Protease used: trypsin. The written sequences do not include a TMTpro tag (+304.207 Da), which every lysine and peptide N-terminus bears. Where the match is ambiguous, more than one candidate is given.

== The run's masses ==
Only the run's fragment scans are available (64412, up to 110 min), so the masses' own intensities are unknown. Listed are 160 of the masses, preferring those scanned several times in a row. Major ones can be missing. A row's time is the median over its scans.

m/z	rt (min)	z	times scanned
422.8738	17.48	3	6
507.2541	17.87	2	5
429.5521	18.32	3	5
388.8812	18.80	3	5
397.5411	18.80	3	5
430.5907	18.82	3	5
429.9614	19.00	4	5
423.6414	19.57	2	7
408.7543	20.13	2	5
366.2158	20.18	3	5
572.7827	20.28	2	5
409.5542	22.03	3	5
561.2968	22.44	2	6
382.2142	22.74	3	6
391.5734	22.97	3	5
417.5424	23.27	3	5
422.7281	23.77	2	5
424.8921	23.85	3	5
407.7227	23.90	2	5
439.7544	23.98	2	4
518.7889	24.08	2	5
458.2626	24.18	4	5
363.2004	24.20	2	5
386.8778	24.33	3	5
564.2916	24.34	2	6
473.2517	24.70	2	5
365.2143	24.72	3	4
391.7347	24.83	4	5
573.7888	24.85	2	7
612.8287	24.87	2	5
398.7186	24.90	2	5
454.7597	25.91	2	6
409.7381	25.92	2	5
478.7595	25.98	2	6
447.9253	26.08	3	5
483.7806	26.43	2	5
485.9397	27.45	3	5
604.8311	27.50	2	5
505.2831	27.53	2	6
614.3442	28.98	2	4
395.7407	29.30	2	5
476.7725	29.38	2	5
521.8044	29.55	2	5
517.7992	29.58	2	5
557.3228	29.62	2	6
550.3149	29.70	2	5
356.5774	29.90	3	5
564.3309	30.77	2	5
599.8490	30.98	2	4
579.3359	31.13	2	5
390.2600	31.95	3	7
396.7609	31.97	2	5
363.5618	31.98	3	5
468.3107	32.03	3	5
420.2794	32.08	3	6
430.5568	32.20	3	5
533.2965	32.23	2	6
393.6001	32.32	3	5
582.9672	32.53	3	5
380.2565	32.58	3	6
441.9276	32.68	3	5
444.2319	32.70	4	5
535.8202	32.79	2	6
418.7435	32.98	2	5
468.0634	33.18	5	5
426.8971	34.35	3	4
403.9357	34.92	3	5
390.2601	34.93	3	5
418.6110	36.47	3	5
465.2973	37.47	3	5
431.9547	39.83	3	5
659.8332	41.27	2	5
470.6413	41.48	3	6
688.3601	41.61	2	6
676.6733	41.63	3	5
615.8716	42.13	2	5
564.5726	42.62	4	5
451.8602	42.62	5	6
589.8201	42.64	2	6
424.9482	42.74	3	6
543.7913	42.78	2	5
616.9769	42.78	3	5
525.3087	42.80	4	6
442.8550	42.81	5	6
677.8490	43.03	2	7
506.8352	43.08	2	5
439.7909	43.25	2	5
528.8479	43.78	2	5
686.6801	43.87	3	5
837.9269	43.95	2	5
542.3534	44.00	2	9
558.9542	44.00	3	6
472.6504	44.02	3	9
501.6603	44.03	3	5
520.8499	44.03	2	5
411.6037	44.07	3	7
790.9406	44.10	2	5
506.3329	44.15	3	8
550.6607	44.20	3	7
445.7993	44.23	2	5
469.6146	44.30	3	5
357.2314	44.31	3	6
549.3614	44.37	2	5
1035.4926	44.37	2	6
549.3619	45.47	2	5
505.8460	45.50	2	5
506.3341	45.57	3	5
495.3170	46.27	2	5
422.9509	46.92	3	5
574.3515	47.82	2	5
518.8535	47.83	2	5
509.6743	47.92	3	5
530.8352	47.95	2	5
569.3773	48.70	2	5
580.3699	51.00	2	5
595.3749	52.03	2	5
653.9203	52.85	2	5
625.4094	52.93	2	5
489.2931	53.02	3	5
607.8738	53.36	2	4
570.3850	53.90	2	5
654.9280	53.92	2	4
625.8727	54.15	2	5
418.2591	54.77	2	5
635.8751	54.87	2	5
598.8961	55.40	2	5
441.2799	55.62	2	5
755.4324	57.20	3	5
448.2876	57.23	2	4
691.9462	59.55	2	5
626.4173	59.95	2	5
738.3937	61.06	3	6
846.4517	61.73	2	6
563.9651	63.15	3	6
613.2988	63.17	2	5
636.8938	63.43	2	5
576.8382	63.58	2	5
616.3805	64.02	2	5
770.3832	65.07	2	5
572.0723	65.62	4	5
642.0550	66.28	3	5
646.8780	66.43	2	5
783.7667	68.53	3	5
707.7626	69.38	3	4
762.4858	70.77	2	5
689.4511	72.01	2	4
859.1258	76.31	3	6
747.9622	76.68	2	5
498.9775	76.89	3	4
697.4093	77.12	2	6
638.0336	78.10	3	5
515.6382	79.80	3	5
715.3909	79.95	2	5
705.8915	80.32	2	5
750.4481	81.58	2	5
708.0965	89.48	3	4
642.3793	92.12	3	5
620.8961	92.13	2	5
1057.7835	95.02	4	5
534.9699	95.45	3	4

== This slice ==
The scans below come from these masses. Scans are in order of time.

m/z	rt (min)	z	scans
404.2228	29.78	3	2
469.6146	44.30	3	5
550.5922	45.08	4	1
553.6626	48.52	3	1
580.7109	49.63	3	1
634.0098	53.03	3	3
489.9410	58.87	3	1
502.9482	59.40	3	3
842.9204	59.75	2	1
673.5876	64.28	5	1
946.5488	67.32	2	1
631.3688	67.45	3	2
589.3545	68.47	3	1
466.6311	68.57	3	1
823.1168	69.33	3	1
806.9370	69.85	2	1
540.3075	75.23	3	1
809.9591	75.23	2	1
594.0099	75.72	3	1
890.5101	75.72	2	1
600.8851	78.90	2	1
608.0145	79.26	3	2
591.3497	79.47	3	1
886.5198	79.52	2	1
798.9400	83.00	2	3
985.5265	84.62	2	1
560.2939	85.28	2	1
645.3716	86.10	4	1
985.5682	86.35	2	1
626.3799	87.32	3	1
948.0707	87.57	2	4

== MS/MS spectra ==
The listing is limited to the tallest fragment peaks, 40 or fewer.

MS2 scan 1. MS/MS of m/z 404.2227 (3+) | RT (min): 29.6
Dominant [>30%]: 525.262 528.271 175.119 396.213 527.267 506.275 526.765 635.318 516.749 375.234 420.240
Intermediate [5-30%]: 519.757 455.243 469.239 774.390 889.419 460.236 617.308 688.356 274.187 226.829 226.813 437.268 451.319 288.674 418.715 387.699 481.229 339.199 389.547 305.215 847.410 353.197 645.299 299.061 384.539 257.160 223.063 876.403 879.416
Fragment matches:
y1 175.119
y2-NH3 257.160
y2 274.187
b2 2+ 288.674
tag ion 305.215
b3 2+ 353.197
y3 375.234
y6-NH3 2+ 387.699
y6 2+ 396.213
b4 2+ 418.715
b1 420.240
b5-H2O 2+ 460.236
b5 2+ 469.239
y4 506.275
y5-H2O 617.308
y5 635.318
b3-NH3 688.356
y6-NH3 774.390
Best hit: DREMTVR, probability 0.99

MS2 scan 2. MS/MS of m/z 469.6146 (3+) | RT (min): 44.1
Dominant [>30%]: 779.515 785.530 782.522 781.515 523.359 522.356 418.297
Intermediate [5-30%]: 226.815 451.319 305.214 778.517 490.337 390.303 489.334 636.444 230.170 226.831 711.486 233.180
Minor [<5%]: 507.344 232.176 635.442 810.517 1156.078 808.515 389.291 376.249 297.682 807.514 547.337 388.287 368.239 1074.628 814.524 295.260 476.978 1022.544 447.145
Fragment matches: none made
Best hit: unknown

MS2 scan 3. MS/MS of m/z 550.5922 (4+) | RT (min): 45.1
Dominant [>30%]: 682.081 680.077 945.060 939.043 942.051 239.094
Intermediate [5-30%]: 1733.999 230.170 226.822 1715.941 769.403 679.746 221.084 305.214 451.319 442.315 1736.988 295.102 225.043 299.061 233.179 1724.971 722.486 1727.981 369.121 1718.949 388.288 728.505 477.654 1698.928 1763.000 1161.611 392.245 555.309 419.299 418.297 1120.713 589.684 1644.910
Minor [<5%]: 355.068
Fragment matches:
tag ion 305.214
b1 392.245
y2 2+ 442.315
y1 451.319
y4 3+ 477.654
b2 555.309
b4 769.403
Best hit: SYVDKDKK, probability 0.90

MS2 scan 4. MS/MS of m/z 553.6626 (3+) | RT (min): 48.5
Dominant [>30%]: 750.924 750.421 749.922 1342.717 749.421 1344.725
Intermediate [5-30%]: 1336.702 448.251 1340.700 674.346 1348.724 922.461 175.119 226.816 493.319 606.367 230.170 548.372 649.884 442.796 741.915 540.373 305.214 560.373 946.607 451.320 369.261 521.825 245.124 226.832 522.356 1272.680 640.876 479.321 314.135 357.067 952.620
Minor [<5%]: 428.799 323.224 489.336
Fragment matches:
y1 175.119
y2-NH3 245.124
tag ion 305.214
PES internal 314.135
b1 2+ 369.261
b2 2+ 442.796
y4 448.251
b3 2+ 493.319
b5 2+ 606.367
b6-H2O 2+ 640.876
b6 2+ 649.884
y6 674.346
y8 922.461
Best hit: KFTPESVSR, probability 0.99

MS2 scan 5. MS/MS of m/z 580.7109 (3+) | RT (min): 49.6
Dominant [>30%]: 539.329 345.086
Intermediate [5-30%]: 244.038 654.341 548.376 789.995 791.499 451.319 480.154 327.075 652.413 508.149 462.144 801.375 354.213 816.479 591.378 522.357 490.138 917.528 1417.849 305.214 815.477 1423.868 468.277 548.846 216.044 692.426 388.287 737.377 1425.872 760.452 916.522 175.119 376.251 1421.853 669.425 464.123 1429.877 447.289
Fragment matches:
tag ion 305.214
b1 376.251
b2 447.289
y1 451.319
y2 548.376
b5 760.452
Best hit: AALAEKPK, probability 0.90

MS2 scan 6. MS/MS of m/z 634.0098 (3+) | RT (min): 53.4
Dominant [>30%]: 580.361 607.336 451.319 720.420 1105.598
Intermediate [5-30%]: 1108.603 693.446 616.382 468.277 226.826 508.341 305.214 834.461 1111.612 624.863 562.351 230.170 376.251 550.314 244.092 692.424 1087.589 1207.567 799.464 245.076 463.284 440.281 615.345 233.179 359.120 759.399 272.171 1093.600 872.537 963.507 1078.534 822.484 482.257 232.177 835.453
Fragment matches:
NE internal 244.092
ED internal 245.076
tag ion 305.214
NED internal 359.120
b1 376.251
y1 451.319
b2 463.284
b3 550.314
y2-H2O 562.351
y2 580.361
b4 607.336
a5 692.424
y3 693.446
b5 720.420
y4 822.484
b6 834.461
b7 963.507
b8 1078.534
b9 1207.567
Best hit: ASSGLNEDEIQ(deam)K, probability 0.99

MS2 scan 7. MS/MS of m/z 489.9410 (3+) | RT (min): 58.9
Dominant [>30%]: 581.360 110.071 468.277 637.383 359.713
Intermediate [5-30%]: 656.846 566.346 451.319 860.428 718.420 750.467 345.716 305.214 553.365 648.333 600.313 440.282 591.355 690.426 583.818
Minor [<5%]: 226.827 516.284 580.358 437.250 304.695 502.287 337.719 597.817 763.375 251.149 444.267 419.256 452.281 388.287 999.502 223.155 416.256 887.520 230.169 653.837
Fragment matches:
b2 2+ 304.695
tag ion 305.214
y3 437.250
b1 452.281
b5 2+ 516.284
b2-NH3 591.355
b6 2+ 597.817
y4 600.313
y5 763.375
y6 860.428
y7-NH3 999.502
Best hit: FRPYYYVR, probability 0.90
Likely co-fragmented peptide: YLHLADK (3+), giving y1 451.319, y2 566.346, b2 581.360, y3 637.383, b3 718.420, y4 750.467, y5 887.520

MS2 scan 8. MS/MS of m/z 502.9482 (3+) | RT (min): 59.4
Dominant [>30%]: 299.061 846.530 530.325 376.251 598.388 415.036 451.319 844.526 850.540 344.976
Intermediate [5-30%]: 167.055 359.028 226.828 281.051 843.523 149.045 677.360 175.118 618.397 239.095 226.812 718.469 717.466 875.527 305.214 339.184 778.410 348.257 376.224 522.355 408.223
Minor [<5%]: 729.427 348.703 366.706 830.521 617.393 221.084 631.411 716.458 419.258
Fragment matches:
tag ion 305.214
a1 348.257
b1 376.251
y1 451.319
b3 530.325
y2 598.388
b4 677.360
y3 729.427
b5 778.410
Best hit: APGM(ox)TMFK, probability 0.99

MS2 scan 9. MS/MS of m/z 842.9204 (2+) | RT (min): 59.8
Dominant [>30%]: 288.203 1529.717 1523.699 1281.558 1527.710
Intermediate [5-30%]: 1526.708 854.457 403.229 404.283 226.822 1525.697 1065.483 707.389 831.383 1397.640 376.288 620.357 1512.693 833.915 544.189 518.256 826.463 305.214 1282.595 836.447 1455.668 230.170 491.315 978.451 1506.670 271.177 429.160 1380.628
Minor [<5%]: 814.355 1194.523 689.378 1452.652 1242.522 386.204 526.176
Fragment matches:
y2-NH3 271.177
y2 288.203
tag ion 305.214
a1 376.288
y3-NH3 386.204
y3 403.229
b1 404.283
PSED internal 429.160
b2 491.315
y4 518.256
PSEDD internal 544.189
b3 620.357
b4-H2O 689.378
b4 707.389
y7-NH3 814.355
a5 826.463
y7 831.383
parent-H2O 2+ 833.915
b5-H2O 836.447
b5 854.457
y8 978.451
y9 1065.483
y10 1194.523
y11 1281.558
b10 1397.640
Best hit: VSESFPSEDDLR, probability 0.99

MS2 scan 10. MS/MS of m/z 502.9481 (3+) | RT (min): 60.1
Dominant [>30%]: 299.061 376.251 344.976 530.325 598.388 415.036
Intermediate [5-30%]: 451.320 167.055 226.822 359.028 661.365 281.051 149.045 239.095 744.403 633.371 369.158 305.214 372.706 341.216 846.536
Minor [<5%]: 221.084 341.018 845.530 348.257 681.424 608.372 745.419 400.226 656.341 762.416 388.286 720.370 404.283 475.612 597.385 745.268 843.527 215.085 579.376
The same precursor as scan 8. A modification may sit on another residue here, which would move the fragments between the two sites. The peaks in common include scan 8's b1, b3, y1 and y2.
Fragment matches:
tag ion 305.214
a1 348.257
b1 376.251
y1 451.320
b3 530.325
y2 598.388
a4 633.371
b4 661.365
y3-CH4SO 681.424
b5-H2O 744.403
y3 745.419
b5 762.416
Best hit: APGMTM(ox)FK, probability 0.99

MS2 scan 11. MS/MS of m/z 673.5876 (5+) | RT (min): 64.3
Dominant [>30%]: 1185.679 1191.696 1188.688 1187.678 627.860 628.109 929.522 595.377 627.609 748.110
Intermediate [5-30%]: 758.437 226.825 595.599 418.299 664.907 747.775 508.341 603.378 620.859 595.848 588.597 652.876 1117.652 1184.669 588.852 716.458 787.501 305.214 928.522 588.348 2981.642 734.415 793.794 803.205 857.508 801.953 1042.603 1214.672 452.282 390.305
Fragment matches:
tag ion 305.214
y2 508.341
y3 595.377
b4 603.378
b5 734.415
b13 3+ 747.775
b13 3+ M+1 748.110
y4 758.437
y5 857.508
Best hit: GAIGMLKVEGKEDHEVYSGK, probability 0.90

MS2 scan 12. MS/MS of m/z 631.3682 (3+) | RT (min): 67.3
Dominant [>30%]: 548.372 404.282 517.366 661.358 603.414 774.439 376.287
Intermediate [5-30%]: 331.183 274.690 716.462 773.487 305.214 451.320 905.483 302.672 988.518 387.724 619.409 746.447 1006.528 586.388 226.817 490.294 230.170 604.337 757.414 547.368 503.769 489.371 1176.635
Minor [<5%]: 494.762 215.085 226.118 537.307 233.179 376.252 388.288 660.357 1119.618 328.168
Fragment matches:
GPA internal 226.118
y2 2+ 274.690
tag ion 305.214
b1 376.252
y1 451.320
b2 490.294
y2 548.372
b3 604.337
y3 619.409
b4 661.358
y4 716.462
a5 746.447
b5-NH3 757.414
y5 773.487
b5 774.439
b6 905.483
b7-H2O 988.518
b7 1006.528
b8 1119.618
b9 1176.635
Best hit: ANNGLMTLGPAPK, probability 0.99

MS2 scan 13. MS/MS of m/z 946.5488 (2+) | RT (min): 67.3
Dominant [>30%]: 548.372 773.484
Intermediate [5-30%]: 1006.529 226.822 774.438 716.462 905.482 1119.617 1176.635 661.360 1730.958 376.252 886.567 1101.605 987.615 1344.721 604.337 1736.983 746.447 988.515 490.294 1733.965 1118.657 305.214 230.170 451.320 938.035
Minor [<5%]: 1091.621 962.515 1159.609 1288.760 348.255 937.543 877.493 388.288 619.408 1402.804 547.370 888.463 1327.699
The same neutral mass as scan 12, at another charge and at about the same time. Recurring here: scan 12's b7, b8, b9, y1, y2, y3, y4 and y5.
Fragment matches:
tag ion 305.214
a1 348.255
b1 376.252
y1 451.320
b2 490.294
y2 548.372
b3 604.337
y3 619.408
b4 661.360
y4 716.462
a5 746.447
y5 773.484
b5 774.438
a6 877.493
y6 886.567
b6-NH3 888.463
b6 905.482
parent-H2O 2+ 937.543
parent-NH3 2+ 938.035
y7 987.615
b7-H2O 988.515
b7 1006.529
a8 1091.621
b8-H2O 1101.605
y8 1118.657
b8 1119.617
b9-NH3 1159.609
b9 1176.635
y10 1288.760
b11-NH3 1327.699
b11 1344.721
y11 1402.804
Best hit: ANNGLMTLGPAPK, probability 0.99

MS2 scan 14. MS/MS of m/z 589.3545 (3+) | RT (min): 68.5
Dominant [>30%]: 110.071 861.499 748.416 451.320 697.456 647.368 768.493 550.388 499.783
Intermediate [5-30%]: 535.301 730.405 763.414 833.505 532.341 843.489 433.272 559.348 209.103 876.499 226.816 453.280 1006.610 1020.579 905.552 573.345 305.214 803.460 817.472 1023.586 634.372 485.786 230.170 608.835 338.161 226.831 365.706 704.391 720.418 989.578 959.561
Fragment matches:
imm. H 110.071
HA internal 209.103
tag ion 305.214
b2 433.272
y1 451.320
y5 2+ 453.280
b7 2+ 499.783
b3 532.341
b8 2+ 535.301
y2 550.388
b9 2+ 608.835
b4 647.368
y3 697.456
a5 720.418
b5-H2O 730.405
b5 748.416
y4 768.493
a6 833.505
b6-H2O 843.489
b6 861.499
y5 905.552
Best hit: GAVDTLHAFVK, probability 0.99

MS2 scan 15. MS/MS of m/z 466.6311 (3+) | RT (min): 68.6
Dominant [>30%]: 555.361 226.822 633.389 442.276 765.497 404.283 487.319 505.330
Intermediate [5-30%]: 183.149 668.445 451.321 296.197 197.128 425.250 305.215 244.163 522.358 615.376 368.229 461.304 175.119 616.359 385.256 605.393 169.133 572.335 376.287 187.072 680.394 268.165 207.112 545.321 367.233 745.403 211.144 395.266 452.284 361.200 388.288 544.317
Fragment matches:
y1 175.119
PI-CO internal 183.149
PI internal 211.144
IGP internal 268.165
tag ion 305.215
y3-NH3 368.229
a1 376.287
y3 385.256
b1 404.283
y4-NH3 425.250
y4 442.276
QPII internal 452.284
b2-H2O 487.319
b2 505.330
y5 555.361
a3 605.393
b3-H2O 615.376
b3-NH3 616.359
b3 633.389
y6 668.445
y7 765.497
Best hit: VTQPIIGPLR, probability 0.99

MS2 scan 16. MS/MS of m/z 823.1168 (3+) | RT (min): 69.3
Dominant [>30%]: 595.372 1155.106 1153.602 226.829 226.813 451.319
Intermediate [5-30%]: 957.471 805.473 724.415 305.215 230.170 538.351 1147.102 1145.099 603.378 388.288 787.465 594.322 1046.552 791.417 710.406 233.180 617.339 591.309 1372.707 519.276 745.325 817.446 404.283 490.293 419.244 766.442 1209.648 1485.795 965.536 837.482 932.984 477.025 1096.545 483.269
Fragment matches:
tag ion 305.215
b2 490.293
b3 603.378
y5 617.339
b4 766.442
parent-NH3 3+ 817.446
b5 837.482
y15 2+ 932.984
y8 957.471
b6 965.536
y17 2+ 1046.552
y9-NH3 1096.545
b17 2+ 1147.102
y10-NH3 1209.648
y11-NH3 1372.707
y12-NH3 1485.795
Best hit: ANLYAQLYIRPNEQNLSR, probability 0.99

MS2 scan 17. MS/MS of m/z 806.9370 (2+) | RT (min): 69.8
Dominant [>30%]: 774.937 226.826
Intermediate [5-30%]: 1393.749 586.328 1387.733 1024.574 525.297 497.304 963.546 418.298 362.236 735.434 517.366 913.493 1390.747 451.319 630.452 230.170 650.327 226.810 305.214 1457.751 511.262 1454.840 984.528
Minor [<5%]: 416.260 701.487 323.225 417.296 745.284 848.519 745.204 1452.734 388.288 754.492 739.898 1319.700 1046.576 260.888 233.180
Fragment matches:
tag ion 305.214
b1 362.236
y4 416.260
a2 497.304
b2 525.297
y6-CH4SO 586.328
y6 650.327
b4 735.434
parent-CH4SO 2+ 774.937
b5 848.519
b6 963.546
y10-CH4SO 1024.574
b7-CH4SO 1046.576
Best hit: GYPLLDM(ox)SAGLR, probability 0.99

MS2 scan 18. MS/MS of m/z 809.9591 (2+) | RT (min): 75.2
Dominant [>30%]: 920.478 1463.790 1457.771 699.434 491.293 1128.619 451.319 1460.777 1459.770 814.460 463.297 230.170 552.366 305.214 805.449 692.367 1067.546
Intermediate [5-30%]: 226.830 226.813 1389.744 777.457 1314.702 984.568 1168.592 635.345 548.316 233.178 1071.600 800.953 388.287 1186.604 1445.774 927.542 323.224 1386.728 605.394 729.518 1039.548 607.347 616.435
Fragment matches:
tag ion 305.214
y1 451.319
a1 463.297
b1 491.293
b2 548.316
y2 552.366
a3 607.347
b3 635.345
b4 692.367
y3 699.434
a5 777.457
parent-H2O 2+ 800.953
b5 805.449
y4 814.460
b6 920.478
y5 927.542
y6 984.568
a7 1039.548
b7 1067.546
y7 1071.600
y8 1128.619
b8 1168.592
Best hit: WGSGIDFTK, probability 0.99

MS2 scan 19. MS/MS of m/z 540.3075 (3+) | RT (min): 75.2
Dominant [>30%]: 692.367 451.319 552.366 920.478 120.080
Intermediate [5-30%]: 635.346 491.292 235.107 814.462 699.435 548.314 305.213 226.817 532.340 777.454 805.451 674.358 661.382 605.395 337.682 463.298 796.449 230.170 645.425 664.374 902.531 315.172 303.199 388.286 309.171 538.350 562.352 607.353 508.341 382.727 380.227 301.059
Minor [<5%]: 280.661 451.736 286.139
Same neutral mass as scan 18, in a different charge state and at about the same time. Recurring here: that scan's b3, b4, b5, b6, y1, y2, y3 and y4.
Fragment matches:
imm. F 120.080
GID internal 286.139
tag ion 305.213
y1 451.319
a1 463.298
b1 491.292
b2 548.314
y2 552.366
a3 607.353
b3 635.346
a4 664.374
b4-H2O 674.358
b4 692.367
y3 699.435
a5 777.454
y4-H2O 796.449
b5 805.451
y4 814.462
b6 920.478
Best hit: WGSGIDFTK, probability 0.99

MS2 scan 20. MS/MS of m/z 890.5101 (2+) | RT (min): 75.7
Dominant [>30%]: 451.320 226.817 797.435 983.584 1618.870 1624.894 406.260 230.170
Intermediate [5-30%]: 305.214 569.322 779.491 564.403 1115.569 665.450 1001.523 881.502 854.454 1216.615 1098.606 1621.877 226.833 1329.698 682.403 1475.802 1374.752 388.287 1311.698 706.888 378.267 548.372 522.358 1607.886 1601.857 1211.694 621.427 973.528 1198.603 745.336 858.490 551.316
Fragment matches:
tag ion 305.214
a1 378.267
b1 406.260
y1 451.320
b2-H2O 551.316
y2 564.403
b2 569.322
y3 665.450
b3 682.403
y4 779.491
b4 797.435
b5 854.454
parent-H2O 2+ 881.502
a6 973.528
y6 983.584
b6 1001.523
y7 1098.606
b7 1115.569
b8-H2O 1198.603
y8 1211.694
b8 1216.615
b9-H2O 1311.698
b9 1329.698
y9 1374.752
Best hit: TYLDGFNTIK, probability 0.99

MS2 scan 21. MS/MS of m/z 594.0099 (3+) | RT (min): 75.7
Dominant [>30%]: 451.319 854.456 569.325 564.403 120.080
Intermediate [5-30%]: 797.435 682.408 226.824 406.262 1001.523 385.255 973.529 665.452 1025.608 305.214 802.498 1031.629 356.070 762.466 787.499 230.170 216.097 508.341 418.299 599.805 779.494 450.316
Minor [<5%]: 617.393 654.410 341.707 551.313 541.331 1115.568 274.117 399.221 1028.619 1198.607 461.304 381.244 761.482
Same neutral mass as scan 20, in a different charge state and at about the same time. Shared peaks include scan 20's b4, b5, b6, b7, y1, y2, y3 and y4.
Fragment matches:
imm. F 120.080
NT internal 216.097
tag ion 305.214
y4-H2O 2+ 381.244
b1 406.262
y1 451.319
a2 541.331
b2-H2O 551.313
y2 564.403
b2 569.325
a3 654.410
y3 665.452
b3 682.408
y4-H2O 761.482
y4-NH3 762.466
y4 779.494
b4 797.435
b5 854.456
a6 973.529
b6 1001.523
b7 1115.568
b8-H2O 1198.607
Best hit: TYLDGFNTIK, probability 0.99

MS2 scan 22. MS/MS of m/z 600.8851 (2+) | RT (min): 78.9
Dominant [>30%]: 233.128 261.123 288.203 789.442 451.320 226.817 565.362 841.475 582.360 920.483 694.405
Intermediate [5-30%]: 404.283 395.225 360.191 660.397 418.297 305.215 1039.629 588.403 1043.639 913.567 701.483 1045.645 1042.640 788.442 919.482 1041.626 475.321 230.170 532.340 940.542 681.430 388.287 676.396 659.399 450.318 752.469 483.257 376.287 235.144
Fragment matches:
y2 288.203
tag ion 305.215
b2 475.321
y4-NH3 483.257
b3 588.403
b4 701.483
b6 913.567
Best hit: GLIIPDLR, probability 0.45
Likely co-fragmented peptide: LNQEMMAVMK (3+), giving y1 451.320, b2 532.340, y2 582.360, b3 660.397, y3 681.430, y4 752.469, b4 789.442, b5 920.483

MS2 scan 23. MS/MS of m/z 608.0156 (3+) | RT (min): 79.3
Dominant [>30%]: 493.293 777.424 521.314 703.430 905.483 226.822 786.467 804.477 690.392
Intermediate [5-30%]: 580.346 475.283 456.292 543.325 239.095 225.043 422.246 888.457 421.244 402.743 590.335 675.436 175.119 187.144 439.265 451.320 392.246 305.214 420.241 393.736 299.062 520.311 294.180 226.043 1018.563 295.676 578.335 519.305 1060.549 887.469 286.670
Fragment matches:
y1 175.119
tag ion 305.214
b1 392.246
y4-NH3 439.265
y4 456.292
b2-H2O 475.283
b2 493.293
y5 543.325
a4 675.436
y6 690.392
b4 703.430
y7 777.424
b5-H2O 786.467
b5 804.477
y8-H2O 887.469
y8-NH3 888.457
y8 905.483
y9 1018.563
Best hit: STPITLQSFSPALR, probability 0.99

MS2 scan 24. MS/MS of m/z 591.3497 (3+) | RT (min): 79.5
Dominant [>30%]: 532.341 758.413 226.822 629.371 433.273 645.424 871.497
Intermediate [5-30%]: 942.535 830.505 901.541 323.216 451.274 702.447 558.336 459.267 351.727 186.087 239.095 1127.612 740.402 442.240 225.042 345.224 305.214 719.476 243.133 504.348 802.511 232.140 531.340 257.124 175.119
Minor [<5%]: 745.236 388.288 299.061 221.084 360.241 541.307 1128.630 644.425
Fragment matches:
y1 175.119
GQ internal 186.087
y2 232.140
IE internal 243.133
GQA internal 257.124
tag ion 305.214
y3 345.224
b1 433.273
y4-NH3 442.240
y4 459.267
a2 504.348
b2 532.341
y5-NH3 541.307
y5 558.336
y6 629.371
b3 645.424
b4 702.447
y7-H2O 740.402
y7 758.413
a5 802.511
b5 830.505
y8 871.497
b6 901.541
y9 942.535
y11 1127.612
Best hit: QVLGQAIEAVNLGR, probability 0.99

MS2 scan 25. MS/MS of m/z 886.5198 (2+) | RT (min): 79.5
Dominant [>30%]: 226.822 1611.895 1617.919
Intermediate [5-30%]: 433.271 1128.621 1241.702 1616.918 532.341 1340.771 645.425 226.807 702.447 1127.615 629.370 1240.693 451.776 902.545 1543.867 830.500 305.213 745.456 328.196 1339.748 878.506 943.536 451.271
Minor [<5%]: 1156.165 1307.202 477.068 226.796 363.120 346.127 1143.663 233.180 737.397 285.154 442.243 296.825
Same neutral mass as scan 24, in a different charge state and at about the same time. Shared peaks include scan 24's b1, b2, b3, b4, b5, y6 and y11.
Fragment matches:
AVN internal 285.154
tag ion 305.213
y3-NH3 328.196
b1 433.271
y4-NH3 442.243
b2 532.341
y6 629.370
b3 645.425
b4 702.447
b5 830.500
y11 1127.615
b8 1143.663
y12 1240.693
y13 1339.748
Best hit: QVLGQAIEAVNLGR, probability 0.90

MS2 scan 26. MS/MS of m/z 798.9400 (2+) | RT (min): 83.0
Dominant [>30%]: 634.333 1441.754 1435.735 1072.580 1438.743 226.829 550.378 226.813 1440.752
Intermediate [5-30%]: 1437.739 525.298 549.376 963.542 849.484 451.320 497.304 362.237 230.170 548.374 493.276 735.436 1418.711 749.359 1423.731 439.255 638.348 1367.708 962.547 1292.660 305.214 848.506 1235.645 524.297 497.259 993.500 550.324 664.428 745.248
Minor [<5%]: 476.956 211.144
Against scan 17, the neutral mass is about 15.99 Da lighter. The peaks in common include that scan's b1, b2, b4 and b6. Moved by the same mass: that scan's y6 to 634.333.
Fragment matches:
tag ion 305.214
b1 362.237
PLLD internal 439.255
a2 497.304
b2 525.298
y6 634.333
b4 735.436
y7 749.359
b6 963.542
y10 1072.580
y11 1235.645
Best hit: GYPLLDMSAGLR, probability 0.90

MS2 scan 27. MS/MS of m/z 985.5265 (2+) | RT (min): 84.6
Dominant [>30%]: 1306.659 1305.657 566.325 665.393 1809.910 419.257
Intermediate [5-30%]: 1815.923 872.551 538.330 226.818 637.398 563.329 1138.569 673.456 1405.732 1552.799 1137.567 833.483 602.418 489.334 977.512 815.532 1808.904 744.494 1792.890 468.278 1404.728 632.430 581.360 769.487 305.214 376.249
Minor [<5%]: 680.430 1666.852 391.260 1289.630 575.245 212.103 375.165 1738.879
Fragment matches:
PN internal 212.103
tag ion 305.214
PNY internal 375.165
a1 391.260
b1 419.257
a2 538.330
y5 563.329
b2 566.325
PNYAE internal 575.245
a3 637.398
b3 665.393
b5 833.483
y10 1137.567
y10 M+1 1138.569
y12 1305.657
y13 1404.728
Best hit: NFVPAPNYAEAFLGR, probability 0.90

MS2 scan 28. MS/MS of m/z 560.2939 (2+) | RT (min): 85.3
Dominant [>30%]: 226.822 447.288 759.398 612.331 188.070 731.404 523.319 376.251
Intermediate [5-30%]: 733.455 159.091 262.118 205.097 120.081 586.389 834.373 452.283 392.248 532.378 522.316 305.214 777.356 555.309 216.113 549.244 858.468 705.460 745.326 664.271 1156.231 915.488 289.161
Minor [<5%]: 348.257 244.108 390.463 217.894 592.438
Fragment matches:
imm. F 120.081
imm. W 159.091
y1 205.097
y2-H2O 244.108
y2 262.118
tag ion 305.214
b1 392.248
b2 555.309
b3 612.331
a4 731.404
b4 759.398
b5 858.468
b6 915.488
Best hit: SYGFVGW, probability 0.99

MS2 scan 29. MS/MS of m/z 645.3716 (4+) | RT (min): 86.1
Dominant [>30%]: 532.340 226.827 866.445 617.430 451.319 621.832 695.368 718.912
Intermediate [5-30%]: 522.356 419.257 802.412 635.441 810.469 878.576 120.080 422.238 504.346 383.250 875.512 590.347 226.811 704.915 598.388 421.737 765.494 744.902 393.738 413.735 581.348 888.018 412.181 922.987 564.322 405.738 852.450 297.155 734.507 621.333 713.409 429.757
Fragment matches:
imm. F 120.080
y1 451.319
y2-H2O 504.346
y2 522.356
b4 2+ 564.322
y3-H2O 617.430
b5 2+ 621.832
y3 635.441
b6 2+ 695.368
y4 734.507
b7 2+ 744.902
b8 2+ 802.412
b9 2+ 866.445
b10 2+ 922.987
Best hit: W(diox)DGKDFVDQLVLAK, probability 0.85

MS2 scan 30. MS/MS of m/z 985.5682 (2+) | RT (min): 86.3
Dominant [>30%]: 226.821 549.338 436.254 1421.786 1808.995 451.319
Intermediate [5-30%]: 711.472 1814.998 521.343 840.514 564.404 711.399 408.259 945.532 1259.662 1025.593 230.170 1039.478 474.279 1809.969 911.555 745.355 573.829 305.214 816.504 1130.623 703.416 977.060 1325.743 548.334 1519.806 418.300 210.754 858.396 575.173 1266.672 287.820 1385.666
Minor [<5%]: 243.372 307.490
Fragment matches:
tag ion 305.214
a1 408.259
b1 436.254
y1 451.319
a2 521.343
b2 549.338
y2 564.404
b4 703.416
y10 2+ 711.399
y3 711.472
b5 816.504
y4 840.514
y5 911.555
b6 945.532
parent-NH3 2+ 977.060
y6 1025.593
b8 1130.623
b9 1259.662
y10 1421.786
b11 1519.806
Best hit: MIPGLENAEFLK, probability 0.99

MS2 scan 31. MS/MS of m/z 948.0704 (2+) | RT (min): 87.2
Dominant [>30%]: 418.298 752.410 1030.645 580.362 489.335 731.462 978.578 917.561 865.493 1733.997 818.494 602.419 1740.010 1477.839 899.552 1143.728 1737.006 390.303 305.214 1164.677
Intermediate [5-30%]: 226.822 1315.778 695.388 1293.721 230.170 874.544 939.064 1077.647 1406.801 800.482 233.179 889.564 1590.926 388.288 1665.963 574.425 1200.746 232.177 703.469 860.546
Fragment matches:
tag ion 305.214
a1 390.303
b1 418.298
b2 489.335
a3 574.425
y2 580.362
b3 602.419
y3 695.388
a4 703.469
b4 731.462
y4 752.410
b5-H2O 800.482
b5 818.494
y5 865.493
b11 2+ 874.544
a6 889.564
b6-H2O 899.552
b6 917.561
parent-H2O 2+ 939.064
y6 978.578
b7 1030.645
y7 1077.647
b8 1143.728
y8 1164.677
b9 1200.746
y9 1293.721
b10 1315.778
y10 1406.801
y11 1477.839
Best hit: IALESVLLGDKE, probability 0.99

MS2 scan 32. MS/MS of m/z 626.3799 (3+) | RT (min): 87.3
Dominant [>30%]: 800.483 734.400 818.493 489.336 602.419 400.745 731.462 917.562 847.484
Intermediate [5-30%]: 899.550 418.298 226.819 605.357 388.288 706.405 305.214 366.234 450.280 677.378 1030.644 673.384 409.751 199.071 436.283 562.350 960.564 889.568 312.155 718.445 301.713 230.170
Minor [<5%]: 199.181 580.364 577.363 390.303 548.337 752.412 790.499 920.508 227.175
Fragment matches: none made
Best hit: unassigned

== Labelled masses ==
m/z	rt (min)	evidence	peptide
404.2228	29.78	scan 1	DREMTVR
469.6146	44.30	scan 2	unlabelled
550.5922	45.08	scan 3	SYVDKDKK
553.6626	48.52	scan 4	KFTPESVSR
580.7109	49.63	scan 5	AALAEKPK
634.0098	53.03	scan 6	ASSGLNEDEIQ(deam)K
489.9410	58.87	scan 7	FRPYYYVR
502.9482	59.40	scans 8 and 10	APGMTM(ox)FK
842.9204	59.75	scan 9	VSESFPSEDDLR
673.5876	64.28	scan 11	GAIGMLKVEGKEDHEVYSGK
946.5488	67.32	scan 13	ANNGLMTLGPAPK
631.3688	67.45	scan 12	ANNGLMTLGPAPK
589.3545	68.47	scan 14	GAVDTLHAFVK
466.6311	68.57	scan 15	VTQPIIGPLR
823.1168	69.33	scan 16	ANLYAQLYIRPNEQNLSR
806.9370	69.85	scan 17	GYPLLDM(ox)SAGLR
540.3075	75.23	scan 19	WGSGIDFTK
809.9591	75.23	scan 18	WGSGIDFTK
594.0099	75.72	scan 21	TYLDGFNTIK
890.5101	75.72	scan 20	TYLDGFNTIK
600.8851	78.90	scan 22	GLIIPDLR (only a guess)
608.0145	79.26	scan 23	STPITLQSFSPALR
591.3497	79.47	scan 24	QVLGQAIEAVNLGR
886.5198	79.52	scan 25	QVLGQAIEAVNLGR
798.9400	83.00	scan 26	GYPLLDMSAGLR
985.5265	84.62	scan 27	NFVPAPNYAEAFLGR
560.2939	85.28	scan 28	SYGFVGW
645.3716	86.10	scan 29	W(diox)DGKDFVDQLVLAK
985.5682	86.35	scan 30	MIPGLENAEFLK
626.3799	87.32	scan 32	unlabelled
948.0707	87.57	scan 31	IALESVLLGDKE